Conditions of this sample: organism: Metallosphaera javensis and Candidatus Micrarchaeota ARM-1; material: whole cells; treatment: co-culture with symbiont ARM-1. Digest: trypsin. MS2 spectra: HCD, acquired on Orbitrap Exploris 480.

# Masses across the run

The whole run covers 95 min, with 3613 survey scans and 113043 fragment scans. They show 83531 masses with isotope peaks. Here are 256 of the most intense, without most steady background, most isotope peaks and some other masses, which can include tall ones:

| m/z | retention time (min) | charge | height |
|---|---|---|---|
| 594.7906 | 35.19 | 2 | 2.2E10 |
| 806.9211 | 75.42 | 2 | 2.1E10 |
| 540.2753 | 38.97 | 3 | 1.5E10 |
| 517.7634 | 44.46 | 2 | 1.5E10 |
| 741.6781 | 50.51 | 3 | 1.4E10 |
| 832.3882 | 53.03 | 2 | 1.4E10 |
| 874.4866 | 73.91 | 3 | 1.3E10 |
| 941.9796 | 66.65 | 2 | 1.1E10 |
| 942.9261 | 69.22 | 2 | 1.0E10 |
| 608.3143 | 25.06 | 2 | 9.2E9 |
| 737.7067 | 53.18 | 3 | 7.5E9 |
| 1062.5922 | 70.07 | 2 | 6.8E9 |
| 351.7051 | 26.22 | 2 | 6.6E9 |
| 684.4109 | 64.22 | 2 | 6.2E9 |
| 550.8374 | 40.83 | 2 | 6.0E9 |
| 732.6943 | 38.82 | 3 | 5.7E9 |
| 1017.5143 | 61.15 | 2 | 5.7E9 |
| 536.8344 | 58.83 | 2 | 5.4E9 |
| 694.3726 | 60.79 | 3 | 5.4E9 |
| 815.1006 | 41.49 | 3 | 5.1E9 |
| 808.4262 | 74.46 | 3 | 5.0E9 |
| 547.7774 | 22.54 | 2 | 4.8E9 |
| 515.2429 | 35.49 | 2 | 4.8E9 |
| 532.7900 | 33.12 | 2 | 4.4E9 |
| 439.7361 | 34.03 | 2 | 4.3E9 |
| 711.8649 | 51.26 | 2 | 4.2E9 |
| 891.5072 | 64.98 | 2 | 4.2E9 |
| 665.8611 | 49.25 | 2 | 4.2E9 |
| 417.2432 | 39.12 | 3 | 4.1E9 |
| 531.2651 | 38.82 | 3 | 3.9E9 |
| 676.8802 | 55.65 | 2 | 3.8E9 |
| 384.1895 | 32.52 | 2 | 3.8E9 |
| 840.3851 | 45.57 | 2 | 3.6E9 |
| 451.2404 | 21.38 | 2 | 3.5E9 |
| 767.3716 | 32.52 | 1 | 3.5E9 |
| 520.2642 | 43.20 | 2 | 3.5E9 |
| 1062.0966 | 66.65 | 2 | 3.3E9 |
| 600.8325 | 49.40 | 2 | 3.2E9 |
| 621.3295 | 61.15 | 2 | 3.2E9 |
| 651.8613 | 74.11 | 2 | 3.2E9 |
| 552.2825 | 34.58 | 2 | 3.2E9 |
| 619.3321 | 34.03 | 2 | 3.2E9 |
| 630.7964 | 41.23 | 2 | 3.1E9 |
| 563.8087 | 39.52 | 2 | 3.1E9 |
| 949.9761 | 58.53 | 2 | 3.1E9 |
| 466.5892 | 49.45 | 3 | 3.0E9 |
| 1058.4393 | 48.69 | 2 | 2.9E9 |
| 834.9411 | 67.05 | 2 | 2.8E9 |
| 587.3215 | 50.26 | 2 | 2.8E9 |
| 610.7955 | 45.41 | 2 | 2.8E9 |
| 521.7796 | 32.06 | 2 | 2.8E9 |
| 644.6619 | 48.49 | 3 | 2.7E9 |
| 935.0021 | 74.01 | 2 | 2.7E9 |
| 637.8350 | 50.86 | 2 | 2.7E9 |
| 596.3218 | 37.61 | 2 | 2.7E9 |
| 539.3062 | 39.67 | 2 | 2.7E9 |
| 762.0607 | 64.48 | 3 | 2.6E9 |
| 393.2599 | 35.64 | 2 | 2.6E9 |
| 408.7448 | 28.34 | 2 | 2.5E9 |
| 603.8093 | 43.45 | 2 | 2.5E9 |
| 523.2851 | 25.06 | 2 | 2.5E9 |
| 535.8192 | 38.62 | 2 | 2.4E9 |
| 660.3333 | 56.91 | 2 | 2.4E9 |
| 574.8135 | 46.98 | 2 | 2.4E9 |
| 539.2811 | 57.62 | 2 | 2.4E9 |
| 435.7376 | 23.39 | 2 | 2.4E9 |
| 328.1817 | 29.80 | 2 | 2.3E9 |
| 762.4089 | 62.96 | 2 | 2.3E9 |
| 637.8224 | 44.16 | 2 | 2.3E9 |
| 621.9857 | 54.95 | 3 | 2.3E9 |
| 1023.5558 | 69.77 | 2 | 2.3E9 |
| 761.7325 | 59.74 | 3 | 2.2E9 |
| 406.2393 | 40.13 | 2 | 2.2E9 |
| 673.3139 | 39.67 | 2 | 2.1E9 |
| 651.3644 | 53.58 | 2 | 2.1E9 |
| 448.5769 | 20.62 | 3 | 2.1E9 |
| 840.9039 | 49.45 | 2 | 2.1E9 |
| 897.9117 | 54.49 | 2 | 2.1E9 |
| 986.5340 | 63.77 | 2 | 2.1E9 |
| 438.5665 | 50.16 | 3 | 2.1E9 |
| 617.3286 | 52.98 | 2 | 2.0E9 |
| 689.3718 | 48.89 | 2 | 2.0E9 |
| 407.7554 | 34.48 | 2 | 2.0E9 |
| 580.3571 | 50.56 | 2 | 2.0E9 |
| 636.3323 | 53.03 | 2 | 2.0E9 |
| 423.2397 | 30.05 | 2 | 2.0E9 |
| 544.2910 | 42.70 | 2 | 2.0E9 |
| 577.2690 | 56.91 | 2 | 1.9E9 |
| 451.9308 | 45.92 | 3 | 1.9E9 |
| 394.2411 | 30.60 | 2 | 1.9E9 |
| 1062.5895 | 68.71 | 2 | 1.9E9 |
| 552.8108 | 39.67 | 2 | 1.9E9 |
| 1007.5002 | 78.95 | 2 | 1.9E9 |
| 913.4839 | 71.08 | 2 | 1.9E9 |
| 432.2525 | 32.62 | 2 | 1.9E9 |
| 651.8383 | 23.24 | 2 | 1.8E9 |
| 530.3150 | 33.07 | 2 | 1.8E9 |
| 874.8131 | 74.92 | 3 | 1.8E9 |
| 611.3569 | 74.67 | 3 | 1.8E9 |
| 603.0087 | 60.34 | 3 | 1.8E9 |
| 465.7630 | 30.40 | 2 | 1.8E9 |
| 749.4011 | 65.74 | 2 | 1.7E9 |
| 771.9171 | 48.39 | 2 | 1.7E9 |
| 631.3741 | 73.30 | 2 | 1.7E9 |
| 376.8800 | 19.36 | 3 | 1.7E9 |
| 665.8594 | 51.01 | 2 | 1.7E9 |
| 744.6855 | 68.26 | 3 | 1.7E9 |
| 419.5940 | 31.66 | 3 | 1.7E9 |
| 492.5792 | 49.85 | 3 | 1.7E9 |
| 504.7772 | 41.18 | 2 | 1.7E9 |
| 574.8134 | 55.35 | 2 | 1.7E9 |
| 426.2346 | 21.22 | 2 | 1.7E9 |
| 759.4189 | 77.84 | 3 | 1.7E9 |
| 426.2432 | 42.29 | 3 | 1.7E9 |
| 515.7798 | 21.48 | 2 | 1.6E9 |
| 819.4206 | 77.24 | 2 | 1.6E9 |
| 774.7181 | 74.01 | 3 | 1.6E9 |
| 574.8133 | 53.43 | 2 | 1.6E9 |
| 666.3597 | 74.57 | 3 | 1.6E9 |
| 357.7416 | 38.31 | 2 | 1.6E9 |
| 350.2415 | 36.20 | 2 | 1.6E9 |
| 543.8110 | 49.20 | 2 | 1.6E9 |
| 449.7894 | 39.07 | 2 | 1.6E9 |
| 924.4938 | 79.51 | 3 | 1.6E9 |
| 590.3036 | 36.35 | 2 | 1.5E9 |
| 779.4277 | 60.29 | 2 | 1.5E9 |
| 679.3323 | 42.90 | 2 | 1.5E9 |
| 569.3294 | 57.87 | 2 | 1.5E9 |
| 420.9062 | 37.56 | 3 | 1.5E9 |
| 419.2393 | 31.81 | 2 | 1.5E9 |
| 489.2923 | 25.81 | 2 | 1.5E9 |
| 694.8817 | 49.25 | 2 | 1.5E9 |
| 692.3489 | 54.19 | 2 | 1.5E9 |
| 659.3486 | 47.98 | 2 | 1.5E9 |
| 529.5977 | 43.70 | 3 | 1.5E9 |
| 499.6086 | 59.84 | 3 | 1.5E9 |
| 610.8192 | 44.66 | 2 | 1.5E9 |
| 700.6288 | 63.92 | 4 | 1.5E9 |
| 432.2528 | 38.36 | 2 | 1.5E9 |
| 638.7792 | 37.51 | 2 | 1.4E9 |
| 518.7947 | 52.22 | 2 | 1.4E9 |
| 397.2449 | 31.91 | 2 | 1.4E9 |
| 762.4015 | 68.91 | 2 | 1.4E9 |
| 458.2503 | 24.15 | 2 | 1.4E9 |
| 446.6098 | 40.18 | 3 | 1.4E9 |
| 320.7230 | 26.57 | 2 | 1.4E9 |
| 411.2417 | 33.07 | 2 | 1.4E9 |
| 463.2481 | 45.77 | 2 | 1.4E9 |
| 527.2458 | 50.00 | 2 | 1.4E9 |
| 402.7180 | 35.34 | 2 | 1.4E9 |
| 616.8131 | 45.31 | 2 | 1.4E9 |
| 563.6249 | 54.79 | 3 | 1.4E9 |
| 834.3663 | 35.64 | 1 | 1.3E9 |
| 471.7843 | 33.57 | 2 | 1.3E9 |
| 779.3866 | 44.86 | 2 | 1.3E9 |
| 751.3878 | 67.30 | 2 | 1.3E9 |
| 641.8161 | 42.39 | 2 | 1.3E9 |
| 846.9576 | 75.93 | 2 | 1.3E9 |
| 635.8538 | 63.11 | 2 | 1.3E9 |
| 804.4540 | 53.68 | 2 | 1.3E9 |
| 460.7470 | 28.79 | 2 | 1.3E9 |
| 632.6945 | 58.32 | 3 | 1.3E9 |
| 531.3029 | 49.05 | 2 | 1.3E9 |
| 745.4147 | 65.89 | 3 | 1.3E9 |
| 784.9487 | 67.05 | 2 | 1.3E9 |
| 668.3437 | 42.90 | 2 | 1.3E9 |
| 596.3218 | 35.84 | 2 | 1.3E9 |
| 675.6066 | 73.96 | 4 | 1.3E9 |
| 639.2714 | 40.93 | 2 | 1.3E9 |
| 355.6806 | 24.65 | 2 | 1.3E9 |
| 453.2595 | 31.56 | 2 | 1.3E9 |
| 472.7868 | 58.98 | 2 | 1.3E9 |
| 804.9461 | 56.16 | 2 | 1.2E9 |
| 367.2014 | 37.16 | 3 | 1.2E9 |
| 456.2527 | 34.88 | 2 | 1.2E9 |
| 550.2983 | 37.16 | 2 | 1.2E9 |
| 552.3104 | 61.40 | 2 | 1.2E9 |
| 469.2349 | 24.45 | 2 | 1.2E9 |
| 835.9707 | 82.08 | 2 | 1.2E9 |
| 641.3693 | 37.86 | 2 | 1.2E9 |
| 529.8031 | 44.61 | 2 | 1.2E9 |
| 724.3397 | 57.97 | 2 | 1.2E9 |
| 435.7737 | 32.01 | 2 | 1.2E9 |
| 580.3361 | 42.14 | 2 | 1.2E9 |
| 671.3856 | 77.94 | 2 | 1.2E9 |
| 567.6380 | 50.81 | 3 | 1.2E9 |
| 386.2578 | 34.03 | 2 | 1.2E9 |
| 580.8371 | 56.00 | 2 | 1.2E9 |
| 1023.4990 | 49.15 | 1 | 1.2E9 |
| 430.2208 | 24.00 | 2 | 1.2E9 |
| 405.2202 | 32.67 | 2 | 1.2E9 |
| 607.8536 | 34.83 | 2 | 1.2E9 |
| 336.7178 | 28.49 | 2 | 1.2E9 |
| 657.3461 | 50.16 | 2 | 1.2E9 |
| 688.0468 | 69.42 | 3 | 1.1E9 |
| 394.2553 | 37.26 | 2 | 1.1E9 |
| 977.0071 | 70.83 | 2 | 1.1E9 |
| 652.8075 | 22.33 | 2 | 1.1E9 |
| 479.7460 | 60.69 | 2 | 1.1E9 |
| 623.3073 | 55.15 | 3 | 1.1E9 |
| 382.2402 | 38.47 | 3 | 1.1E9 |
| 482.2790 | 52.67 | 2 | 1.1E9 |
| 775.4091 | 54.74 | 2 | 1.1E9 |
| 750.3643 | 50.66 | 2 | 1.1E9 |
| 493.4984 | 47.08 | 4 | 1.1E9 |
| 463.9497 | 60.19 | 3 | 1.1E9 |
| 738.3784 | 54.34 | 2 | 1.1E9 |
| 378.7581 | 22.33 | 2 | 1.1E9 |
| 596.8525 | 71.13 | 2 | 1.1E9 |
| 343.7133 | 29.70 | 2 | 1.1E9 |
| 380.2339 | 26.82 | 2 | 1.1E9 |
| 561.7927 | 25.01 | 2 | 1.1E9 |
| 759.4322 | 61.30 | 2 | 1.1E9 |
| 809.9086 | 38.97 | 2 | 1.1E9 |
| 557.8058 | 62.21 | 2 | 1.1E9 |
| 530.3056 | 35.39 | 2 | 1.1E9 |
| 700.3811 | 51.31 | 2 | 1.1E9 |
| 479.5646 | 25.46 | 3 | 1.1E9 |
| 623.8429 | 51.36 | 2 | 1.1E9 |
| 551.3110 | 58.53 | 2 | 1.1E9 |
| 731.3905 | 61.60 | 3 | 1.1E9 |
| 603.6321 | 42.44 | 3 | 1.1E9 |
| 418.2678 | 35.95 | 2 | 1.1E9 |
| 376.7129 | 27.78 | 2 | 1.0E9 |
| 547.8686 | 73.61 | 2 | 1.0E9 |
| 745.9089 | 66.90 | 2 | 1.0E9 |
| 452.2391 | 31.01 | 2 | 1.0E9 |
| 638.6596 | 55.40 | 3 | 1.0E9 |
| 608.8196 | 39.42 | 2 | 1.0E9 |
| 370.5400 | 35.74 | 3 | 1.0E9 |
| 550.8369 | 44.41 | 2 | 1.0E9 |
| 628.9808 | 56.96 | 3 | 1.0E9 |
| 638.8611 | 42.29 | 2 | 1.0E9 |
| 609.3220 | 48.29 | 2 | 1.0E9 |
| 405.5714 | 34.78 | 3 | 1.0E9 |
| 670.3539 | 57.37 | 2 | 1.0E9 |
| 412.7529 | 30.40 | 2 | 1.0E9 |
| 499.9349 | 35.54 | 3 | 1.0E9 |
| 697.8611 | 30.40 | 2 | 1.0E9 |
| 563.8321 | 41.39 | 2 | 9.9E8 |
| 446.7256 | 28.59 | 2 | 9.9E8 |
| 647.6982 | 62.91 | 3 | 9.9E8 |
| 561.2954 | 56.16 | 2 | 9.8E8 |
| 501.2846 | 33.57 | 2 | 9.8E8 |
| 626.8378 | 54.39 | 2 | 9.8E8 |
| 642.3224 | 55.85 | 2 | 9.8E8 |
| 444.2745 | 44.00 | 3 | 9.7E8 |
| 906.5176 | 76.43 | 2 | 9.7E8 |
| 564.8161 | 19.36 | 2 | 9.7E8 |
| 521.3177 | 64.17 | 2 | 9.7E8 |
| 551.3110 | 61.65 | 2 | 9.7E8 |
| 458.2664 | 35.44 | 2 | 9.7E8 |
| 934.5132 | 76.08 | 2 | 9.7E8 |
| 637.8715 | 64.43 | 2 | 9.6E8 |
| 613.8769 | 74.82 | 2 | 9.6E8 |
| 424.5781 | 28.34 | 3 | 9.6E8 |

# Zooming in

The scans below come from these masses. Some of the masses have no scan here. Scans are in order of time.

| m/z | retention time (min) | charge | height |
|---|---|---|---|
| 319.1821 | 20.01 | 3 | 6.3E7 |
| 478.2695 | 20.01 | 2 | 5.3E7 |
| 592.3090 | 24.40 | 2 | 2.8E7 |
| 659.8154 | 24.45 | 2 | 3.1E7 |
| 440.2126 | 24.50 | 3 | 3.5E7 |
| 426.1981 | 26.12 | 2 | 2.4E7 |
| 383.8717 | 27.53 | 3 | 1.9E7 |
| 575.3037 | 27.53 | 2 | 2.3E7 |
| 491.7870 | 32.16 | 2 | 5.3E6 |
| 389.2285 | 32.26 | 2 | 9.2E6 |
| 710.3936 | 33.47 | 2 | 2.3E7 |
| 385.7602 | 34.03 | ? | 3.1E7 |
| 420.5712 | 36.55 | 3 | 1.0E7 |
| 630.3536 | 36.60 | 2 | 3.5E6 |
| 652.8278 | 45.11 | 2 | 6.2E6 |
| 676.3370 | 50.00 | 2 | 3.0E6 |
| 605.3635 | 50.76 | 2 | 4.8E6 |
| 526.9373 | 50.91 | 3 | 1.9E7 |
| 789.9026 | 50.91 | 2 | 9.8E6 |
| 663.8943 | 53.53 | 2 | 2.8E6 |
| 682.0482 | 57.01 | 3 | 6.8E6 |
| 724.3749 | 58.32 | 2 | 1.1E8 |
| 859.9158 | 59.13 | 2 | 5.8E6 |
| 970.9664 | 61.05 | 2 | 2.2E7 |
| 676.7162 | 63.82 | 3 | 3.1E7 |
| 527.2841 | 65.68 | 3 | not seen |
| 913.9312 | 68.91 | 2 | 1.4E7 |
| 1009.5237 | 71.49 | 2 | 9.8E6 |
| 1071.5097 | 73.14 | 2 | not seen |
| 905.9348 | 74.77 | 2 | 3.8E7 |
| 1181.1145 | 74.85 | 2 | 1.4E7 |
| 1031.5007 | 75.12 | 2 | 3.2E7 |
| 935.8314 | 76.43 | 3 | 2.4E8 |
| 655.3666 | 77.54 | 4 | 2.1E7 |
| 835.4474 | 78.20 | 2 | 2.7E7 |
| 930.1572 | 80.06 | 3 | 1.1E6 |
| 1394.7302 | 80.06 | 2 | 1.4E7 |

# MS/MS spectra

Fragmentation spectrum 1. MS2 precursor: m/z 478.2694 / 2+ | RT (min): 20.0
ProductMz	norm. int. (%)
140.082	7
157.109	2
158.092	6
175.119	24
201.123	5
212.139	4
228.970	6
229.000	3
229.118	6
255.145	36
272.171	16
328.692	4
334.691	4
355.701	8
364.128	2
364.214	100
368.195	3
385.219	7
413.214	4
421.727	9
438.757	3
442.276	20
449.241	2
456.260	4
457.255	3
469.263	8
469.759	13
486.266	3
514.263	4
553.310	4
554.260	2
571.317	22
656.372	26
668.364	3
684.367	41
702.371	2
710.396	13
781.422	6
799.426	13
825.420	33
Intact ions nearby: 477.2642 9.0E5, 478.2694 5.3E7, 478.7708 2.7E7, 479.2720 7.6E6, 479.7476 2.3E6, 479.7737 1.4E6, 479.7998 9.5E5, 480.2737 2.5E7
Putative peptide: IDREGIPR (0.99)
Ions assigned:
175.119  y1
272.171  y2
442.276  y4
571.317  y5
364.214  y6²⁺
421.727  y7²⁺
229.118  b2
385.219  b3
514.263  b4
684.367  b6
781.422  b7
157.109  y1-H2O
158.092  y1-NH3
255.145  y2-NH3
553.310  y5-H2O
710.396  y6-NH3
355.701  y6-NH3²⁺
825.420  y7-NH3
413.214  y7-NH3²⁺
368.195  b3-NH3
554.260  b5-NH3
201.123  a2
486.266  a4
656.372  a6
469.263  precursor-H2O²⁺
469.759  precursor-NH3²⁺

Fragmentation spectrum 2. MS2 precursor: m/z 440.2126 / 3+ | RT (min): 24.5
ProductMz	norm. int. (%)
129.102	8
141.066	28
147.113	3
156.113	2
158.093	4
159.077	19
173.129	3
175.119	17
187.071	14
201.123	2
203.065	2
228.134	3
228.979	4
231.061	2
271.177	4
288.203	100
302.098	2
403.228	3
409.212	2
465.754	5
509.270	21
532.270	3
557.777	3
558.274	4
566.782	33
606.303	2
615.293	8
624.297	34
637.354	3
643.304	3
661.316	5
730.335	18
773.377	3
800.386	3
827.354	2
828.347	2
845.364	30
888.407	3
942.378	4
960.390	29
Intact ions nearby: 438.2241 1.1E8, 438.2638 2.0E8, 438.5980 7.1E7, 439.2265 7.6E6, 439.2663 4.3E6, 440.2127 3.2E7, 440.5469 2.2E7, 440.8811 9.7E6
Putative peptide: ADDSLREEDLR (0.99)
Ions assigned:
175.119  y1
288.203  y2
403.228  y3
532.270  y4
661.316  y5
409.212  y6²⁺
465.754  y7²⁺
509.270  y8²⁺
566.782  y9²⁺
624.297  y10²⁺
187.071  b2
302.098  b3
158.093  y1-NH3
271.177  y2-NH3
643.304  y5-H2O
800.386  y6-NH3
557.777  y9-H2O²⁺
558.274  y9-NH3²⁺
615.293  y10-H2O²⁺
159.077  a2
173.129  internal SL-CO
201.123  internal SL
203.065  internal DS
231.061  internal DD

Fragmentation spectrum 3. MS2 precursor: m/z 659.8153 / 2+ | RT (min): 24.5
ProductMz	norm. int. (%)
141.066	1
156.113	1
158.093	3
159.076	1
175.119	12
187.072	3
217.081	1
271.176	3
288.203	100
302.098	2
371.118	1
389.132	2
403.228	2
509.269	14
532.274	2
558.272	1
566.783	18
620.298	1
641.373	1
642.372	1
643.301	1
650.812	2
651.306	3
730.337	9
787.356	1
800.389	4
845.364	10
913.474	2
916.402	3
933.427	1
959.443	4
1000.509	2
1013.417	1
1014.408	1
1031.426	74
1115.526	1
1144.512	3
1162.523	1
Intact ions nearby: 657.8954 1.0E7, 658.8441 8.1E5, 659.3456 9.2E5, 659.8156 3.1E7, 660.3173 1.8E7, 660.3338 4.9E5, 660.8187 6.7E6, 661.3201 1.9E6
Same neutral mass as scan 2, at another charge and at about the same time. Shared peaks include that scan's b2, b3, y1, y2, y3, y4, y8²⁺ and y9²⁺.
Putative peptide: ADDSLREEDLR (0.99)
Ions assigned:
175.119  y1
288.203  y2
403.228  y3
532.274  y4
509.269  y8²⁺
566.783  y9²⁺
187.072  b2
302.098  b3
389.132  b4
787.356  b7
916.402  b8
1031.426  b9
1144.512  b10
158.093  y1-NH3
271.176  y2-NH3
643.301  y5-H2O
800.389  y6-NH3
913.474  y7-NH3
1000.509  y8-NH3
1115.526  y9-NH3
558.272  y9-NH3²⁺
371.118  b4-H2O
1013.417  b9-H2O
1014.408  b9-NH3
159.076  a2
650.812  precursor-H2O²⁺
651.306  precursor-NH3²⁺

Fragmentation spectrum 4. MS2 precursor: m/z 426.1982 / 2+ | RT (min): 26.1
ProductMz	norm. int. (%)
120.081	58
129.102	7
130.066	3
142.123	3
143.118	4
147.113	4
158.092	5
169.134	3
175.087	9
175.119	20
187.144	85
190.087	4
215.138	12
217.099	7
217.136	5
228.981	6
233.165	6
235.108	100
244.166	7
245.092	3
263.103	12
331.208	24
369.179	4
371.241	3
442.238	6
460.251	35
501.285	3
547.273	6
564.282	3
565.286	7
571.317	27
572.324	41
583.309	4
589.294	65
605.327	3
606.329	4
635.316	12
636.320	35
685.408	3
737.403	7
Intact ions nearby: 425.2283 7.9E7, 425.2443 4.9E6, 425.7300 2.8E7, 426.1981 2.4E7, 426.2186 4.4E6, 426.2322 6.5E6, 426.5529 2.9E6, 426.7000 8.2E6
Putative peptide: DFEEGVR (0.98)
Ions assigned:
175.119  y1
331.208  y3
460.251  y4
589.294  y5
263.103  b2
158.092  y1-NH3
442.238  y4-H2O
245.092  b2-H2O
235.108  a2
120.081  immonium F

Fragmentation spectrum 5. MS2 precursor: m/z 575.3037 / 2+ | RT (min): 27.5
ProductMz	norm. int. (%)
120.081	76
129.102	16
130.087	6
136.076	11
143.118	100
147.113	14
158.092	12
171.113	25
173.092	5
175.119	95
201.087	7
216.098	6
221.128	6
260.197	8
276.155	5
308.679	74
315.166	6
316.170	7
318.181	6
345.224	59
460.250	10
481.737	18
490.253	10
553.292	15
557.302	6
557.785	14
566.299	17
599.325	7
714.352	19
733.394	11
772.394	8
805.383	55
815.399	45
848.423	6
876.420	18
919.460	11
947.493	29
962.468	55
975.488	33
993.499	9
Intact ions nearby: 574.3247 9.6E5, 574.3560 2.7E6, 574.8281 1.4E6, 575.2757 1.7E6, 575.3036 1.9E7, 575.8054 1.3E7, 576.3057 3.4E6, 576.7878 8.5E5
Putative peptide: GIFTDRDAVR (0.99)
Ions assigned:
175.119  y1
345.224  y3
460.250  y4
308.679  y5²⁺
490.253  y8²⁺
171.113  b2
318.181  b3
805.383  b7
876.420  b8
975.488  b9
158.092  y1-NH3
599.325  y5-NH3
714.352  y6-NH3
815.399  y7-NH3
962.468  y8-NH3
481.737  y8-NH3²⁺
143.118  a2
848.423  a8
947.493  a9
566.299  precursor-H2O²⁺
120.081  immonium F

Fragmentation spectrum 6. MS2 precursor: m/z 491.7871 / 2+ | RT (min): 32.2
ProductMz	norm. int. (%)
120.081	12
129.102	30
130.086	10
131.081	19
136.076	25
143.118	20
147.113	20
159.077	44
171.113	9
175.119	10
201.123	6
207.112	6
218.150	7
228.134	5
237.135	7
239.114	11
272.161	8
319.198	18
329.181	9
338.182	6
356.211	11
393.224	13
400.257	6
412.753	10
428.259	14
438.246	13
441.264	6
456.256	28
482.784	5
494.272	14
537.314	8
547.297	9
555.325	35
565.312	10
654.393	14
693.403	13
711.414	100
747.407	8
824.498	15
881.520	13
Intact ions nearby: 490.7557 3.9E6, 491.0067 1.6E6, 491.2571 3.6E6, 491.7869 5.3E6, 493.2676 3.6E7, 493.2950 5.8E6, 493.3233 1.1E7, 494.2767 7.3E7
Putative peptide: TGLGVVHTAK (0.99)
Ions assigned:
147.113  y1
218.150  y2
319.198  y3
456.256  y4
555.325  y5
654.393  y6
711.414  y7
356.211  y7²⁺
824.498  y8
412.753  y8²⁺
881.520  y9
441.264  y9²⁺
159.077  b2
272.161  b3
329.181  b4
129.102  y1-H2O
130.086  y1-NH3
201.123  y2-NH3
438.246  y4-H2O
537.314  y5-H2O
693.403  y7-H2O
131.081  a2
482.784  precursor-H2O²⁺
143.118  internal GL-CO
171.113  internal GL
228.134  internal GLG
237.135  internal VH
239.114  internal HT
338.182  internal VHT
393.224  internal GVVH

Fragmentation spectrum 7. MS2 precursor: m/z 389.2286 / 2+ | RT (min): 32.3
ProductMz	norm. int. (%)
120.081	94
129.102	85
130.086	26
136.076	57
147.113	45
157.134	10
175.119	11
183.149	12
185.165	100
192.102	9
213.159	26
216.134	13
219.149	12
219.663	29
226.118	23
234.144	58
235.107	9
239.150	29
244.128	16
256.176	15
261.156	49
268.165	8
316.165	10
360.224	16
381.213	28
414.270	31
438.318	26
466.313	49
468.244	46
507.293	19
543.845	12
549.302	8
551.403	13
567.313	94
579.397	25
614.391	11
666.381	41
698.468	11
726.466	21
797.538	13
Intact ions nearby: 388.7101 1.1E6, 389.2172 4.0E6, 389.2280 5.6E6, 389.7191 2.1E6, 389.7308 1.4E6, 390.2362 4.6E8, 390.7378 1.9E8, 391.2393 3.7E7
Putative peptide: YTVPGIK (0.90)
Ions assigned:
147.113  y1
414.270  y4
614.391  y6
129.102  y1-H2O
130.086  y1-NH3
136.076  immonium Y

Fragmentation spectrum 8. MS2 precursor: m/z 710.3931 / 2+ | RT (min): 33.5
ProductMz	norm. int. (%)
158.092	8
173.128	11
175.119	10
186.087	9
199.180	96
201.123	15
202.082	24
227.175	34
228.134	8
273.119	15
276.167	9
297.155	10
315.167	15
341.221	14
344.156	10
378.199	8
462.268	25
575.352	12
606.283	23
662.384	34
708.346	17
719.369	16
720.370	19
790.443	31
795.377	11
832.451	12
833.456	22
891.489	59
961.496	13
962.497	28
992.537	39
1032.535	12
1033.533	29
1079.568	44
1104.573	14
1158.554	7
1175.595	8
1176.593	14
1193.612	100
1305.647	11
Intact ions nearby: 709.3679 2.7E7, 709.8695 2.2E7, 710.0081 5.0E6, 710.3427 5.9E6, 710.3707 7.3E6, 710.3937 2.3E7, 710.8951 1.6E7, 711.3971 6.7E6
Putative peptide: LINSTTQSISVTR (0.99)
Ions assigned:
175.119  y1
276.167  y2
462.268  y4
575.352  y5
662.384  y6
790.443  y7
891.489  y8
992.537  y9
1079.568  y10
1193.612  y11
227.175  b2
341.221  b3
158.092  y1-NH3
1175.595  y11-H2O
1176.593  y11-NH3
199.180  a2
173.128  internal SI-CO
201.123  internal SI
202.082  internal NS
228.134  internal IN
297.155  internal INS-H2O
315.167  internal INS

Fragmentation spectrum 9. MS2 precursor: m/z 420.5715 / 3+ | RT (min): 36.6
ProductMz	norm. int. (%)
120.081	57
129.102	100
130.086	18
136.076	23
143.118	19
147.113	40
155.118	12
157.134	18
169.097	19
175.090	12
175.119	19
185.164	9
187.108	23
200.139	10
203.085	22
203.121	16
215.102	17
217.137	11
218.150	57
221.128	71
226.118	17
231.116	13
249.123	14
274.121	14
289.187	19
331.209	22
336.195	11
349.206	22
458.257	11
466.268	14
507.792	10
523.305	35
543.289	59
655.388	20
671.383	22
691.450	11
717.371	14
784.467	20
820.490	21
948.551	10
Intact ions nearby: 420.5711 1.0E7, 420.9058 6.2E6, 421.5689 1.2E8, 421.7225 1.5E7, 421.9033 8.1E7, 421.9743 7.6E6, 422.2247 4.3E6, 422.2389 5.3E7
Putative peptide: VDPQEFVK[+14.0157]GVK (0.80); another sequence or form (0.20)
Ions assigned:
147.113  y1
691.450  y6
820.490  y7
948.551  y8
523.305  y9²⁺
349.206  y9³⁺
215.102  b2
129.102  y1-H2O
130.086  y1-NH3
466.268  y8-NH3²⁺
187.108  a2
120.081  immonium F

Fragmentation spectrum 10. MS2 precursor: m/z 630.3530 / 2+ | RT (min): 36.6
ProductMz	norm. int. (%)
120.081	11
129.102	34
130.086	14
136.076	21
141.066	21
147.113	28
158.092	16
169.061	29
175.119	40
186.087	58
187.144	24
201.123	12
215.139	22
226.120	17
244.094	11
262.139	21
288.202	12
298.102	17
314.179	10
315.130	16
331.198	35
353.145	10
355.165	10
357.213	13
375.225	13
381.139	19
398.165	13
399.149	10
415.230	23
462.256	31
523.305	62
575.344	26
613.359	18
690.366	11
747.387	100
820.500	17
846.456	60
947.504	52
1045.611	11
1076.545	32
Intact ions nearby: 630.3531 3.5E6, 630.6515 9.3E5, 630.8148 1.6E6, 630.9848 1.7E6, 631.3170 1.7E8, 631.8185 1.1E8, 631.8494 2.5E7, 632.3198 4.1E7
Putative peptide: VDPQEFVK[+14.0157]GVK (0.30); VDPQE[+14.0157]FVKGVK (0.10); another sequence or form (0.60)
Ions assigned under the best match:
147.113  y1
820.500  y7
1045.611  y9
523.305  y9²⁺
129.102  y1-H2O
130.086  y1-NH3
120.081  immonium F

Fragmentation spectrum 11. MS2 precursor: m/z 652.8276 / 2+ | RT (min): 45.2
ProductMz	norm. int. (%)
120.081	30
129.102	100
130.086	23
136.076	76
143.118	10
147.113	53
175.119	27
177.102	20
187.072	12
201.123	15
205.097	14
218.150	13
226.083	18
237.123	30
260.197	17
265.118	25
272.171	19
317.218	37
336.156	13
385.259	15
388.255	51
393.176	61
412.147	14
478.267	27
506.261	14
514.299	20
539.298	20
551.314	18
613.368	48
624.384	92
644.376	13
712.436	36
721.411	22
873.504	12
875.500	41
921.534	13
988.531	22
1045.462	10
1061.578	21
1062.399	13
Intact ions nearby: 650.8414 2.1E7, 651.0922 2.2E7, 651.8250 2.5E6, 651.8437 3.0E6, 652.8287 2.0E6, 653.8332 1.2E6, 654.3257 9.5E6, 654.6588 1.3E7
Putative peptide: ENGEYVVEIPR (0.99)
Ions assigned:
175.119  y1
272.171  y2
385.259  y3
514.299  y4
613.368  y5
712.436  y6
875.500  y7
226.083  b2-H2O
412.147  b4-H2O
136.076  immonium Y

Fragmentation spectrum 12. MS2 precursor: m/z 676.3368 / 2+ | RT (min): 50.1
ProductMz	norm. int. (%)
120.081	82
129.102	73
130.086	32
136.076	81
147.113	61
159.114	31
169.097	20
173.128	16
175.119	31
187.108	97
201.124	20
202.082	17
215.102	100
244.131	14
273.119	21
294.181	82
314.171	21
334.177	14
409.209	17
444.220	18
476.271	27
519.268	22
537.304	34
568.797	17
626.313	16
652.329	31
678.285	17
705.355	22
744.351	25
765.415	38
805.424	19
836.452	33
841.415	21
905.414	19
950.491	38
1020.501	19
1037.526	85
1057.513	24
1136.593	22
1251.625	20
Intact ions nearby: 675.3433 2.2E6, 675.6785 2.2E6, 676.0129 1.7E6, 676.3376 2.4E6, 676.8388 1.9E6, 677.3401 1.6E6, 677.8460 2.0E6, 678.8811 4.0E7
Putative peptide: SVFLNLSM[+15.9949]PGDR (0.99)
Ions assigned:
175.119  y1
444.220  y4
678.285  y6
905.414  y8
187.108  b2
334.177  b3
273.119  y2-NH3
841.415  y8-CH4SO
169.097  b2-H2O
159.114  a2
120.081  immonium F

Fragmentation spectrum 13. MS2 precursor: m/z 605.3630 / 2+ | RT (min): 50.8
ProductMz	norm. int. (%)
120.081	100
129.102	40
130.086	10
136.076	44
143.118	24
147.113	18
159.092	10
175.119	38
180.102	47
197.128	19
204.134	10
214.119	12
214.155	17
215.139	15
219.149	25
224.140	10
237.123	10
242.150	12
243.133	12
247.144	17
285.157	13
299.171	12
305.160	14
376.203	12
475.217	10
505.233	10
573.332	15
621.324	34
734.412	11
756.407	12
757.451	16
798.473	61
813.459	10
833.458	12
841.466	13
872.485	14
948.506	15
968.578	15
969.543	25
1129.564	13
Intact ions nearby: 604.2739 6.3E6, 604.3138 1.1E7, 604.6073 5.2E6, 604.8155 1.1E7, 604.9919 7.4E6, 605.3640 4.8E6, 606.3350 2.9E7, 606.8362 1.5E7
Putative peptide: QLGIPNDVIIK (0.80); another sequence or form (0.20)
Ions assigned:
147.113  y1
798.473  y7
968.578  y9
242.150  b2
299.171  b3
129.102  y1-H2O
130.086  y1-NH3
224.140  b2-H2O
214.155  a2

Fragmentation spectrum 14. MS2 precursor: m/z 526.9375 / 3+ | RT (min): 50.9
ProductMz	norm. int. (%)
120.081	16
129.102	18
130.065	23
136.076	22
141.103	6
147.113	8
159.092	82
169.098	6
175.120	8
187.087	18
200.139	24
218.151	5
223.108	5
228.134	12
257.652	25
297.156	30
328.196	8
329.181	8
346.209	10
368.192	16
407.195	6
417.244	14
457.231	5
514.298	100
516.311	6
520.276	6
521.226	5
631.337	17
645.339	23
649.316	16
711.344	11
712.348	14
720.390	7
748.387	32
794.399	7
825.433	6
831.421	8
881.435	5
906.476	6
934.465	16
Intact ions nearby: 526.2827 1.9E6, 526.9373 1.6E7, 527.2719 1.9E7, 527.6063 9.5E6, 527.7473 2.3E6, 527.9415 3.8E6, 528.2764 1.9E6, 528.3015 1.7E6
Putative peptide: KYDLEVWMPAQAK (0.99)
Ions assigned:
147.113  y1
218.151  y2
346.209  y3
417.244  y4
514.298  y5
257.652  y5²⁺
645.339  y6
831.421  y7
407.195  b3
520.276  b4
649.316  b5
748.387  b6
934.465  b7
129.102  y1-H2O
200.139  y2-H2O
328.196  y3-H2O
329.181  y3-NH3
457.231  y8-NH3²⁺
720.390  a6
906.476  a7
141.103  internal PA-CO
169.098  internal PA
297.156  internal PAQ
368.192  internal PAQA
521.226  internal YDLE
136.076  immonium Y
159.092  immonium W

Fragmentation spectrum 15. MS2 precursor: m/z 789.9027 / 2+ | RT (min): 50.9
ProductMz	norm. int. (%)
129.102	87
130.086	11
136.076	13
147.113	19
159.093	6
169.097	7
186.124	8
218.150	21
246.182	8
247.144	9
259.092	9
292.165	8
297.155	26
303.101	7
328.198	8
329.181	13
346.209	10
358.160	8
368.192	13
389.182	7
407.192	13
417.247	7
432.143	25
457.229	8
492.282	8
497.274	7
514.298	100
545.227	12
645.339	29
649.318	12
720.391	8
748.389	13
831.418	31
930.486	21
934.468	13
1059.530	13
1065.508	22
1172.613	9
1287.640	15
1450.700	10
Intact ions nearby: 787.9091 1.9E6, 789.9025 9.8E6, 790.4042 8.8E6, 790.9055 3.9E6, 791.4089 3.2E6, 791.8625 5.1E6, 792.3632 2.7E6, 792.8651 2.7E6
The same neutral mass as scan 14, at another charge and at about the same time. Recurring here: scan 14's b7, y1, y2, y3, y4, y5, y6 and y7.
Putative peptide: KYDLEVWMPAQAK (0.99)
Ions assigned:
147.113  y1
218.150  y2
346.209  y3
417.247  y4
514.298  y5
645.339  y6
831.418  y7
930.486  y8
1059.530  y9
1172.613  y10
1287.640  y11
1450.700  y12
292.165  b2
407.192  b3
649.318  b5
748.389  b6
934.468  b7
1065.508  b8
129.102  y1-H2O
130.086  y1-NH3
328.198  y3-H2O
329.181  y3-NH3
497.274  y5-NH3
457.229  y8-NH3²⁺
389.182  b3-H2O
720.391  a6
169.097  internal PA
297.155  internal PAQ
358.160  internal DLE
368.192  internal PAQA
136.076  immonium Y
159.093  immonium W

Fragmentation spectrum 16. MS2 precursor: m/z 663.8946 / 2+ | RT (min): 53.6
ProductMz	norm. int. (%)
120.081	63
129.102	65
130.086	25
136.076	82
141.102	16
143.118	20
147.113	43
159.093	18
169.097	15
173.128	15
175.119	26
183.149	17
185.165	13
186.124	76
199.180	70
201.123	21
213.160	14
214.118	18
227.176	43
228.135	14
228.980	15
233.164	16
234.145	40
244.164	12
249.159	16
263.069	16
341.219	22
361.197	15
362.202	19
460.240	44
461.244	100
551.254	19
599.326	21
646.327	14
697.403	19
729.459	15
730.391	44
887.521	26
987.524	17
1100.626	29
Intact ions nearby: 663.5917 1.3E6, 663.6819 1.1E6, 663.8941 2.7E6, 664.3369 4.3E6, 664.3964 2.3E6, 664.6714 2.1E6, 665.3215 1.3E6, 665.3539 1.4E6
Putative peptide: ILLGTVPAC[+57.0215]AALK (0.90)
Ions assigned:
147.113  y1
730.391  y7
987.524  y10
227.176  b2
129.102  y1-H2O
130.086  y1-NH3
199.180  a2

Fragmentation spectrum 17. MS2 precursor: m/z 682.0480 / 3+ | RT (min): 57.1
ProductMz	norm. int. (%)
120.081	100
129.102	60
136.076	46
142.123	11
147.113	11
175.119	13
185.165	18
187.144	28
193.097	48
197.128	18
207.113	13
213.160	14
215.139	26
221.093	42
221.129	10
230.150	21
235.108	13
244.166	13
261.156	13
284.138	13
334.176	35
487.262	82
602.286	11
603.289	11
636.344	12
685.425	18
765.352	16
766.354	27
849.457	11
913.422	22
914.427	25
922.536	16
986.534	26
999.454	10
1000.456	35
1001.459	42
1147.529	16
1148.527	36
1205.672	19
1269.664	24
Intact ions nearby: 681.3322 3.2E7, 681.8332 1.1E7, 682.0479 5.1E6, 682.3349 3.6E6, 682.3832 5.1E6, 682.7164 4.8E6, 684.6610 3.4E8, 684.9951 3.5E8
Putative peptide: GYLVITKPWPGM[+15.9949]PLTINK (0.90)
Ions assigned:
147.113  y1
261.156  y2
685.425  y6
986.534  y9
1269.664  y11
221.093  b2
334.176  b3
129.102  y1-H2O
922.536  y9-CH4SO
1205.672  y11-CH4SO
193.097  a2
136.076  immonium Y
Likely interfering peptide: LTFSFYDPNTR, 2+, precursor 680.83. Ions: y1 175.119, b2 215.139, y4 487.262, y5 602.286, y6 765.352, y8 999.454

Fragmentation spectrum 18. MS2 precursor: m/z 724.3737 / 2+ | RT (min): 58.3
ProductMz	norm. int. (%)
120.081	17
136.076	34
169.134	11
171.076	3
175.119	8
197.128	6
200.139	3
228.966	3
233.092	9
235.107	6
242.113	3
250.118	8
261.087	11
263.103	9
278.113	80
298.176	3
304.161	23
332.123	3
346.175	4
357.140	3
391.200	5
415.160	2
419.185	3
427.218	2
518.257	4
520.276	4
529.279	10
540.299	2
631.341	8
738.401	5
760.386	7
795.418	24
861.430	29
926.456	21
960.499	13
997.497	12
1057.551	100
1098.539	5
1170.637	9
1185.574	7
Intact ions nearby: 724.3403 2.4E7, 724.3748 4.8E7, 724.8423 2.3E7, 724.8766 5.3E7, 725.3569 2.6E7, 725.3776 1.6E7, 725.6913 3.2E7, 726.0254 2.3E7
Putative peptide: YNLPVTELVDER (0.99)
Ions assigned:
175.119  y1
304.161  y2
419.185  y3
518.257  y4
631.341  y5
760.386  y6
861.430  y7
960.499  y8
1057.551  y9
529.279  y9²⁺
1170.637  y10
278.113  b2
391.200  b3
520.276  y9-H2O²⁺
261.087  b2-NH3
250.118  a2
169.134  internal PV-CO
197.128  internal PV
298.176  internal PVT
427.218  internal PVTE
540.299  internal PVTEL
136.076  immonium Y

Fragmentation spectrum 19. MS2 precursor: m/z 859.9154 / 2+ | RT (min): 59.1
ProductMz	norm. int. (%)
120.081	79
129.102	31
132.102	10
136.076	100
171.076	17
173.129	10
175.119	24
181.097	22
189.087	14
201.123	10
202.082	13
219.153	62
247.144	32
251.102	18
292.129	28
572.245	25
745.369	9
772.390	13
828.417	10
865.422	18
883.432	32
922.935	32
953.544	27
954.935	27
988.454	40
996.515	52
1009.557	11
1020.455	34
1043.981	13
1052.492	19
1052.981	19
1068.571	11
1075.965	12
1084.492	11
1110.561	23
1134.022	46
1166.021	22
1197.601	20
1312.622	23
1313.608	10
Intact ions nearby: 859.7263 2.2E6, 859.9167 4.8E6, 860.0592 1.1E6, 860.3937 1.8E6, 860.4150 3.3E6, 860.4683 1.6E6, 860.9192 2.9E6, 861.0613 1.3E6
Putative peptide: DYGVHPTLINSDSTSL (0.90)
Ions assigned:
132.102  y1
572.245  b5
883.432  b8
996.515  b9
1110.561  b10
1197.601  b11
1312.622  b12
201.123  y2-H2O
865.422  b8-H2O
251.102  a2
136.076  immonium Y

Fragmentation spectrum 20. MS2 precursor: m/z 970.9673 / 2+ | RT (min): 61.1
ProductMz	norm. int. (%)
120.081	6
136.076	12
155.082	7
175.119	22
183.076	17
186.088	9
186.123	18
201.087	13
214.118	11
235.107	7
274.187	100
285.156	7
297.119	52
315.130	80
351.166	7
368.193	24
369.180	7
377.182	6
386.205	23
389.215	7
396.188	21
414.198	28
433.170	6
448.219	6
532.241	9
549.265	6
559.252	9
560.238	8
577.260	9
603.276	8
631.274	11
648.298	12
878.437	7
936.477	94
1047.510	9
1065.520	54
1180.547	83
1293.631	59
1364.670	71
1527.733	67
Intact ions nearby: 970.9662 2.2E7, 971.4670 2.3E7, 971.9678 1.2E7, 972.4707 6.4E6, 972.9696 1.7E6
Putative peptide: EANVYAIDEPSSYLDVR (0.99)
Ions assigned:
175.119  y1
274.187  y2
389.215  y3
936.477  y8
1065.520  y9
1180.547  y10
1293.631  y11
1364.670  y12
1527.733  y13
201.087  b2
315.130  b3
414.198  b4
577.260  b5
648.298  b6
1047.510  y9-H2O
183.076  b2-H2O
297.119  b3-H2O
396.188  b4-H2O
559.252  b5-H2O
560.238  b5-NH3
631.274  b6-NH3
386.205  a4
549.265  a5
186.088  internal AN
186.123  internal NV-CO
214.118  internal NV
235.107  internal YA
285.156  internal ANV
377.182  internal NVY
448.219  internal ANVY
136.076  immonium Y

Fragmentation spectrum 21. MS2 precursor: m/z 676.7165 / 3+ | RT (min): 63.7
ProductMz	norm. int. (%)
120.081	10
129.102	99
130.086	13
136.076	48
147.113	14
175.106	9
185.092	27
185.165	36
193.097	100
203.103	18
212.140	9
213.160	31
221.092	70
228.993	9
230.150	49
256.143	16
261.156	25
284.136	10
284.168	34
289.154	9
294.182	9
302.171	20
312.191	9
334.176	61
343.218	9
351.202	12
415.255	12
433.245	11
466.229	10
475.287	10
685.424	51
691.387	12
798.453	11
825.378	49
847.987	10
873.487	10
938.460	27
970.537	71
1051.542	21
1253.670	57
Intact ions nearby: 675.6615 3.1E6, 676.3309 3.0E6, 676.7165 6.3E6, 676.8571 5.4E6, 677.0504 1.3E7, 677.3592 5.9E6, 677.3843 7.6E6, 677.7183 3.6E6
Relative to scan 17, this peptide measures about 15.99 Da lighter. Shared peaks include that scan's b2, b3, y1, y2 and y6. Moved by the same mass: that scan's y9 to 970.537, y11 to 1253.670.
Putative peptide: GYLVITKPWPGMPLTINK (0.99)
Ions assigned:
147.113  y1
261.156  y2
475.287  y4
685.424  y6
343.218  y6²⁺
873.487  y8
970.537  y9
1253.670  y11
691.387  y12²⁺
798.453  y14²⁺
847.987  y15²⁺
221.092  b2
334.176  b3
433.245  b4
129.102  y1-H2O
130.086  y1-NH3
193.097  a2
185.165  internal LV-CO
212.140  internal TK-H2O
213.160  internal LV
230.150  internal TK
294.182  internal PLT-H2O
312.191  internal PLT
136.076  immonium Y

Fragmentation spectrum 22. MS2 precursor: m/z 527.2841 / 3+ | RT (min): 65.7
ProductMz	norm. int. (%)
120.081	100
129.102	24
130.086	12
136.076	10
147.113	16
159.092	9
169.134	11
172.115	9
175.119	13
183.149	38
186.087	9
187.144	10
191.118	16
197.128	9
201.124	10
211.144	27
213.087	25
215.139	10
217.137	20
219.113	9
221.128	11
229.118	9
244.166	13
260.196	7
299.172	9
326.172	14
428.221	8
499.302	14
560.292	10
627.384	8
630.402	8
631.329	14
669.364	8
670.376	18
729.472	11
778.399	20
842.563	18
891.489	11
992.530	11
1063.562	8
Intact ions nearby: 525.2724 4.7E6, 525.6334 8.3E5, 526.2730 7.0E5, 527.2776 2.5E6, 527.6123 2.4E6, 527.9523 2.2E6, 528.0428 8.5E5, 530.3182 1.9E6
Putative peptide: FAGQLATLFATFHR (0.99)
Ions assigned:
175.119  y1
560.292  y4
631.329  y5
778.399  y6
891.489  y7
992.530  y8
1063.562  y9
219.113  b2
191.118  a2
299.172  internal GQL
120.081  immonium F

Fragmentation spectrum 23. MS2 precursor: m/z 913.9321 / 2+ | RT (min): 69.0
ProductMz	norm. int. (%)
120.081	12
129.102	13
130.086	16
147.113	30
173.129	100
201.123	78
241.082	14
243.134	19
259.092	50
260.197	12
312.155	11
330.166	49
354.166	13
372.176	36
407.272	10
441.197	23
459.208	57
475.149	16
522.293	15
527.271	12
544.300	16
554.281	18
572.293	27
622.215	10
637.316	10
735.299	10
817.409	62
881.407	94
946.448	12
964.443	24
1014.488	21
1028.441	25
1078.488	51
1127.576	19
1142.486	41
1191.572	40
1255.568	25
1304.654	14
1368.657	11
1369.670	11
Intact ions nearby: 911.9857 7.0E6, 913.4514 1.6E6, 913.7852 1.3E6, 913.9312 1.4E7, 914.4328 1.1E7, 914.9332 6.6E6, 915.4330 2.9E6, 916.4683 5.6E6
Putative peptide: SLEELLNM[+15.9949]PM[+15.9949]DDFIK (0.99)
Ions assigned:
147.113  y1
260.197  y2
522.293  y4
637.316  y5
881.407  y7
1028.441  y8
1142.486  y9
1255.568  y10
1368.657  y11
201.123  b2
330.166  b3
459.208  b4
572.293  b5
946.448  b8
129.102  y1-H2O
130.086  y1-NH3
817.409  y7-CH4SO
964.443  y8-CH4SO
1078.488  y9-CH4SO
1191.572  y10-CH4SO
1304.654  y11-CH4SO
312.155  b3-H2O
441.197  b4-H2O
554.281  b5-H2O
173.129  a2
544.300  a5
241.082  internal EE-H2O
243.134  internal LE
259.092  internal EE
354.166  internal LEE-H2O
372.176  internal LEE
475.149  internal PM[+15.9949]DD
622.215  internal PM[+15.9949]DDF
735.299  internal PM[+15.9949]DDFI
120.081  immonium F
1369.670  y11 13C

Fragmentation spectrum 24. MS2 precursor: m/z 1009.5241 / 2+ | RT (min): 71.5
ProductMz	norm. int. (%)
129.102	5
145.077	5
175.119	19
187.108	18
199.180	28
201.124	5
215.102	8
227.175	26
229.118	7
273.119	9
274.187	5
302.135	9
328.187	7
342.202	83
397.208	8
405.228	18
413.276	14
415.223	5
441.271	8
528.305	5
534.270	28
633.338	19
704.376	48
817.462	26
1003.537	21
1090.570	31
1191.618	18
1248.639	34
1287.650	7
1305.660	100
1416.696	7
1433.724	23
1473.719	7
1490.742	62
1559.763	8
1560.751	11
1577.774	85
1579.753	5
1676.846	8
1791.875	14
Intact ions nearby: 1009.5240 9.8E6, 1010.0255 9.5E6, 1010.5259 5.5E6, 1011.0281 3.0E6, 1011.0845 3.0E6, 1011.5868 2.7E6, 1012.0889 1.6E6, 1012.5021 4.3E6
Putative peptide: ILDVSGQGGTSWIAVEMVR (0.99)
Ions assigned:
175.119  y1
274.187  y2
405.228  y3
534.270  y4
633.338  y5
704.376  y6
817.462  y7
1003.537  y8
1090.570  y9
1191.618  y10
1248.639  y11
1305.660  y12
1433.724  y13
1490.742  y14
1577.774  y15
1676.846  y16
1791.875  y17
227.175  b2
342.202  b3
441.271  b4
528.305  b5
1287.650  y12-H2O
1416.696  y13-NH3
1473.719  y14-NH3
1559.763  y15-H2O
1560.751  y15-NH3
199.180  a2
413.276  a4
187.108  internal VS
201.124  internal LD-CO
215.102  internal DV
229.118  internal LD
273.119  internal SGQ
302.135  internal DVS
328.187  internal LDV

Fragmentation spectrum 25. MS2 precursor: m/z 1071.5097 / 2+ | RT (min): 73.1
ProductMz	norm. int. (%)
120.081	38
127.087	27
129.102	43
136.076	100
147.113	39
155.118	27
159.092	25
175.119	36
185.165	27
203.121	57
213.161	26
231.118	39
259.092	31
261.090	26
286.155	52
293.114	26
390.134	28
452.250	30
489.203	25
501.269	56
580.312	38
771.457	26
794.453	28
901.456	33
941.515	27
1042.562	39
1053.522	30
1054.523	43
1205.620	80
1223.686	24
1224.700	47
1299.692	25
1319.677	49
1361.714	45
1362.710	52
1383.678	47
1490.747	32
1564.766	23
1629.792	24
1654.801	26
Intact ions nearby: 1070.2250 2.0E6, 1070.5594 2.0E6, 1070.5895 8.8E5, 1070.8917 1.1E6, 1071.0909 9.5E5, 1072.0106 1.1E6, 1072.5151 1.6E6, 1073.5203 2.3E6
Putative peptide: VMEEYEGVYTFTIQSAFK (0.99)
Ions assigned:
147.113  y1
452.250  y4
580.312  y5
794.453  y7
941.515  y8
1042.562  y9
1205.620  y10
1361.714  y12
1490.747  y13
231.118  b2
489.203  b4
129.102  y1-H2O
203.121  a2
259.092  internal EE
261.090  internal ME
293.114  internal EY
390.134  internal MEE
120.081  immonium F
136.076  immonium Y
1362.710  y12 13C

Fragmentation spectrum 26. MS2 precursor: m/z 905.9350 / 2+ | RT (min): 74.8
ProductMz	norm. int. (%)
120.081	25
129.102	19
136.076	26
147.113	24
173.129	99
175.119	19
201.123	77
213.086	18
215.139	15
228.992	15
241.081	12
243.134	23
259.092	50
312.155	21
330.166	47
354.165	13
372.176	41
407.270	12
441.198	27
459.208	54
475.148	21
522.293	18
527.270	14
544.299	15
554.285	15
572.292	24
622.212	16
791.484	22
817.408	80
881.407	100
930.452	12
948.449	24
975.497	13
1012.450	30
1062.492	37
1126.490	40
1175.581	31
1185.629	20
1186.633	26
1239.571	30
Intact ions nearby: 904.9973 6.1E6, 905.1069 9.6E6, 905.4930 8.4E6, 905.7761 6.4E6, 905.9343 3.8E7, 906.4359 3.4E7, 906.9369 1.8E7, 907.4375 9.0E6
Relative to scan 23, the neutral mass is about 15.99 Da lighter. Recurring here: scan 23's b2, b3, b4, b5, y1, y4 and y7. Moved by the same mass: that scan's b8 to 930.452, y8 to 1012.450, y9 to 1126.490, y10 to 1239.571.
Putative peptide: SLEELLNMPM[+15.9949]DDFIK (0.99)
Ions assigned:
147.113  y1
407.270  y3
522.293  y4
881.407  y7
1012.450  y8
1126.490  y9
1239.571  y10
201.123  b2
330.166  b3
459.208  b4
572.292  b5
930.452  b8
129.102  y1-H2O
817.408  y7-CH4SO
948.449  y8-CH4SO
1062.492  y9-CH4SO
1175.581  y10-CH4SO
312.155  b3-H2O
441.198  b4-H2O
554.285  b5-H2O
173.129  a2
544.299  a5
215.139  internal LE-CO
241.081  internal EE-H2O
243.134  internal LE
259.092  internal EE
354.165  internal LEE-H2O
372.176  internal LEE
475.148  internal PM[+15.9949]DD
120.081  immonium F

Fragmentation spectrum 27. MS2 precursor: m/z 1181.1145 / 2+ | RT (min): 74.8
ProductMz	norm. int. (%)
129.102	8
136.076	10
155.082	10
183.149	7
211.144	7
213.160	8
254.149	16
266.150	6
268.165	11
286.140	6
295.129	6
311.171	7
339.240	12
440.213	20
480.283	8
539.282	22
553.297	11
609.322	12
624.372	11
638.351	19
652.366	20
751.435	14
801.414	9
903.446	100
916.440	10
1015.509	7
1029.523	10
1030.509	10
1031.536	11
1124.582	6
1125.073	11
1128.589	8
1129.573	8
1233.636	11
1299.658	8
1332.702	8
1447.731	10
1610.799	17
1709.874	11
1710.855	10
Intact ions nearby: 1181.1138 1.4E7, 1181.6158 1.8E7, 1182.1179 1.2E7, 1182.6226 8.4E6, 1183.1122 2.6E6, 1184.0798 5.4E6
Putative peptide: IPGVGEVVYDVTTKPPATIEFE (0.99)
Ions assigned:
295.129  y2
903.446  y8
1031.536  y9
1233.636  y11
1332.702  y12
1447.731  y13
1610.799  y14
1709.874  y15
1124.582  y21²⁺
211.144  b2
268.165  b3
553.297  b6
652.366  b7
751.435  b8
1029.523  b10
1128.589  b11
183.149  a2
624.372  a7
155.082  internal PG
254.149  internal PGV
266.150  internal PPA
286.140  internal VGE
311.171  internal PGVG
440.213  internal PGVGE
480.283  internal PPATI
539.282  internal PGVGEV
609.322  internal PPATIE
136.076  immonium Y

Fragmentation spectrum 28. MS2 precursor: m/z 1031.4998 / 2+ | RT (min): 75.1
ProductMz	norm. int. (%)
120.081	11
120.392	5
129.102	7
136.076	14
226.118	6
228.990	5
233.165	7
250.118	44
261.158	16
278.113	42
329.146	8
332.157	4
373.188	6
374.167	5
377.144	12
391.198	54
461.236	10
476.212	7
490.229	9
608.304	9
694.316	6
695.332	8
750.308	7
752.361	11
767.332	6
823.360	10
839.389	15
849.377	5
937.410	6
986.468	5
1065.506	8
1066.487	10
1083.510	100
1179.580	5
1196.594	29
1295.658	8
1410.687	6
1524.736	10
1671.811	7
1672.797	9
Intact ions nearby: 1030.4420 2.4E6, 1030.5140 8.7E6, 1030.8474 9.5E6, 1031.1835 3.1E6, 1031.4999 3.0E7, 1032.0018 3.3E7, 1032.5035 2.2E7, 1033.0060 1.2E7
Putative peptide: NYLFNDVLPFSGSFAENK (0.99)
Ions assigned:
261.158  y2
461.236  y4
608.304  y5
695.332  y6
752.361  y7
839.389  y8
986.468  y9
1083.510  y10
1196.594  y11
1295.658  y12
1410.687  y13
1524.736  y14
1671.811  y15
278.113  b2
391.198  b3
767.332  b6
1672.797  b15
129.102  y1-H2O
1065.506  y10-H2O
1066.487  y10-NH3
1179.580  y11-NH3
373.188  b3-H2O
374.167  b3-NH3
750.308  b6-NH3
849.377  b7-NH3
250.118  a2
329.146  internal NDV
377.144  internal FND
476.212  internal FNDV
490.229  internal LFND
120.081  immonium F
136.076  immonium Y

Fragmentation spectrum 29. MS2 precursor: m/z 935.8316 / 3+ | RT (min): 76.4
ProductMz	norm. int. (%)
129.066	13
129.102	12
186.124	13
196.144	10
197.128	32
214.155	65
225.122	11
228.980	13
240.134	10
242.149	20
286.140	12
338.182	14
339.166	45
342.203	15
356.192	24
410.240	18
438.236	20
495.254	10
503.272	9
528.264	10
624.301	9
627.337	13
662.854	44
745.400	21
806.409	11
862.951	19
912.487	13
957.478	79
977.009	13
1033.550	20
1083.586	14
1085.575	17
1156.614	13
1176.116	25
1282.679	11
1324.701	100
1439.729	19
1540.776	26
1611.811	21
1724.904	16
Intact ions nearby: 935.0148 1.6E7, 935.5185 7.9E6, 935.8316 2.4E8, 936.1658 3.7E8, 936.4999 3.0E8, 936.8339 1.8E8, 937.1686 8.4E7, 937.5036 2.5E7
Putative peptide: QINVGEVLEVLATDPAAKPDIEAWAR (0.99)
Ions assigned:
503.272  y4
745.400  y6
957.478  y8
1085.575  y9
1156.614  y10
1324.701  y12
662.854  y12²⁺
1439.729  y13
1540.776  y14
1611.811  y15
806.409  y15²⁺
1724.904  y16
862.951  y16²⁺
912.487  y17²⁺
977.009  y18²⁺
1033.550  y19²⁺
1176.116  y22²⁺
1282.679  y24²⁺
242.149  b2
356.192  b3
225.122  b2-NH3
338.182  b3-H2O
339.166  b3-NH3
438.236  b4-NH3
495.254  b5-NH3
624.301  b6-NH3
214.155  a2
240.134  internal PAA
286.140  internal VGE
342.203  internal EVL

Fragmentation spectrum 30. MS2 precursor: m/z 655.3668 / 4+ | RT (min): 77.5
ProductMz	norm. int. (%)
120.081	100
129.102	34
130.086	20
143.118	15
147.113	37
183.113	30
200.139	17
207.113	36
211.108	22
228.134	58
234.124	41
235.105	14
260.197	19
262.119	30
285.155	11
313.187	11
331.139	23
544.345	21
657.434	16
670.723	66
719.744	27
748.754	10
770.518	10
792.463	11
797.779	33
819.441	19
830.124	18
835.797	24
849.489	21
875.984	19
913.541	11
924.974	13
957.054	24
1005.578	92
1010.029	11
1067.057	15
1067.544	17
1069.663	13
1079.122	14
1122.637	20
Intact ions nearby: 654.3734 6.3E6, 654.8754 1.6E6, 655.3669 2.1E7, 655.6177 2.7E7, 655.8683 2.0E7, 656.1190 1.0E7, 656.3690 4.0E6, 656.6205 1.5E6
Putative peptide: INFSFPSKEEIEKGIEILGNLIK (0.99)
Ions assigned:
147.113  y1
260.197  y2
544.345  y5
657.434  y6
770.518  y7
1069.663  y10
849.489  y15²⁺
913.541  y16²⁺
957.054  y17²⁺
1005.578  y18²⁺
670.723  y18³⁺
1079.122  y19²⁺
719.744  y19³⁺
1122.637  y20²⁺
748.754  y20³⁺
797.779  y21³⁺
835.797  y22³⁺
228.134  b2
924.974  b16²⁺
129.102  y1-H2O
130.086  y1-NH3
211.108  b2-NH3
200.139  a2
234.124  internal NF-CO
262.119  internal NF
285.155  internal LGN
313.187  internal PSK
120.081  immonium F

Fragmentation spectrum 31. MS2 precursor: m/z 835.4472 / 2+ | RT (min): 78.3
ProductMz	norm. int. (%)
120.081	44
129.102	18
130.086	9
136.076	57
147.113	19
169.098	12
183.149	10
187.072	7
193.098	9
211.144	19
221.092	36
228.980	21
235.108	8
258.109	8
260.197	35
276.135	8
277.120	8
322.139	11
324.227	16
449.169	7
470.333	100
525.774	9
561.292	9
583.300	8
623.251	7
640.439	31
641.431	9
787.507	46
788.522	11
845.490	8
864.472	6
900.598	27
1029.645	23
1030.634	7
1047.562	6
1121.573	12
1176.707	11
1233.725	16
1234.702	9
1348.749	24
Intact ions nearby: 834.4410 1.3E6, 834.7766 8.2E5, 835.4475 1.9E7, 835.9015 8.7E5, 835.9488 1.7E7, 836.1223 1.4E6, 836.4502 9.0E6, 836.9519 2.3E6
Putative peptide: YGTN[+0.9840]GFELFGLPILK (0.99)
Ions assigned:
147.113  y1
260.197  y2
470.333  y4
640.439  y6
787.507  y7
900.598  y8
1176.707  y10
1233.725  y11
1348.749  y12
221.092  b2
322.139  b3
129.102  y1-H2O
130.086  y1-NH3
623.251  b6-H2O
193.098  a2
183.149  internal LP-CO
211.144  internal LP
277.120  internal FE
324.227  internal LPI
449.169  internal N[+0.9840]GFE
120.081  immonium F
136.076  immonium Y

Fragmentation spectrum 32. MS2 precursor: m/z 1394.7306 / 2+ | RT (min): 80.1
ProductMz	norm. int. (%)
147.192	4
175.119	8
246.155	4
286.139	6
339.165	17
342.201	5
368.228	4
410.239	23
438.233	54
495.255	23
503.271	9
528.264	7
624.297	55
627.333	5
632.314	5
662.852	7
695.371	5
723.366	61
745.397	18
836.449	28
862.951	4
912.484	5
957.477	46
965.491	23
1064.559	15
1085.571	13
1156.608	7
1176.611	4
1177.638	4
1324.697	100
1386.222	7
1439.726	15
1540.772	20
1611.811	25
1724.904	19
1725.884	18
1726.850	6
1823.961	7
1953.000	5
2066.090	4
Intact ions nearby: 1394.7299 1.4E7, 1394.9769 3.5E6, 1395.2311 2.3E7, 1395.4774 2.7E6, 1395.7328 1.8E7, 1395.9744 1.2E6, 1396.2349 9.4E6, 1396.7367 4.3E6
Relative to scan 29, the neutral mass is about 17.03 Da lighter. Recurring here: scan 29's y10, y12, y13, y14, y15, y16, y16²⁺ and y17²⁺. Shifted by that mass: that scan's b3 to 339.165.
Putative peptide: [-17.0265]-QINVGEVLEVLATDPAAKPDIEAWAR (0.99)
Ions assigned:
175.119  y1
246.155  y2
503.271  y4
632.314  y5
745.397  y6
957.477  y8
1085.571  y9
1156.608  y10
1324.697  y12
1439.726  y13
1540.772  y14
1611.811  y15
1724.904  y16
862.951  y16²⁺
1823.961  y17
912.484  y17²⁺
1953.000  y18
2066.090  y19
339.165  b3
438.233  b4
495.255  b5
624.297  b6
723.366  b7
836.449  b8
965.491  b9
1064.559  b10
1177.638  b11
410.239  a4
695.371  a7
1386.222  precursor-NH3²⁺
286.139  internal VGE
342.201  internal EVL
368.228  internal PAAK

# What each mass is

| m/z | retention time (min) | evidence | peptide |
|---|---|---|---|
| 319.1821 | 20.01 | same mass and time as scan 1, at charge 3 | IDREGIPR |
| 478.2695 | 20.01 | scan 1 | IDREGIPR |
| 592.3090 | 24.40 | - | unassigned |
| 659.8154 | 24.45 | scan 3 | ADDSLREEDLR |
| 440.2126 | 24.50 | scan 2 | ADDSLREEDLR |
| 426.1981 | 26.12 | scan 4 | DFEEGVR |
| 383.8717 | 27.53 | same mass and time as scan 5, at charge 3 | GIFTDRDAVR |
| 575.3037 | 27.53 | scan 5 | GIFTDRDAVR |
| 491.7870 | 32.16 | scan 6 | TGLGVVHTAK |
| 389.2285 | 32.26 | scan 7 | YTVPGIK |
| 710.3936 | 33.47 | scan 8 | LINSTTQSISVTR |
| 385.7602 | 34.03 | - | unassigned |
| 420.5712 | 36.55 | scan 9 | VDPQEFVK[+14.0157]GVK (uncertain) |
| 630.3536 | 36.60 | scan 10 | VDPQEFVK[+14.0157]GVK (only a guess) |
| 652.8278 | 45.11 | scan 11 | ENGEYVVEIPR |
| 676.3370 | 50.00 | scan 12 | SVFLNLSM[+15.9949]PGDR |
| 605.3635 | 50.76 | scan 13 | QLGIPNDVIIK (uncertain) |
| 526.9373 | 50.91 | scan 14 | KYDLEVWMPAQAK |
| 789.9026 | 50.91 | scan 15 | KYDLEVWMPAQAK |
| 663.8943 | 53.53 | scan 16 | ILLGTVPAC[+57.0215]AALK |
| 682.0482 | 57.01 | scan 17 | GYLVITKPWPGM[+15.9949]PLTINK |
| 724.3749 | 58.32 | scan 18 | YNLPVTELVDER |
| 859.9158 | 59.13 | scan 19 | DYGVHPTLINSDSTSL |
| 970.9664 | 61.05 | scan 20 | EANVYAIDEPSSYLDVR |
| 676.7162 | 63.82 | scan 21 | GYLVITKPWPGMPLTINK |
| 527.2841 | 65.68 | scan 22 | FAGQLATLFATFHR |
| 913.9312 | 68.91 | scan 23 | SLEELLNM[+15.9949]PM[+15.9949]DDFIK |
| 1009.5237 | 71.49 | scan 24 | ILDVSGQGGTSWIAVEMVR |
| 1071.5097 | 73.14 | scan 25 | VMEEYEGVYTFTIQSAFK |
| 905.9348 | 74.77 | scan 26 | SLEELLNMPM[+15.9949]DDFIK |
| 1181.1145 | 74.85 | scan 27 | IPGVGEVVYDVTTKPPATIEFE |
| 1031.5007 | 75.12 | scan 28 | NYLFNDVLPFSGSFAENK |
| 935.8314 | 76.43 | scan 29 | QINVGEVLEVLATDPAAKPDIEAWAR |
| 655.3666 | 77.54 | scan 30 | INFSFPSKEEIEKGIEILGNLIK |
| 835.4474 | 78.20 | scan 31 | YGTN[+0.9840]GFELFGLPILK |
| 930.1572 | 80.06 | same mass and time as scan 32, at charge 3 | [-17.0265]-QINVGEVLEVLATDPAAKPDIEAWAR |
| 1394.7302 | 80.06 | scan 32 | [-17.0265]-QINVGEVLEVLATDPAAKPDIEAWAR |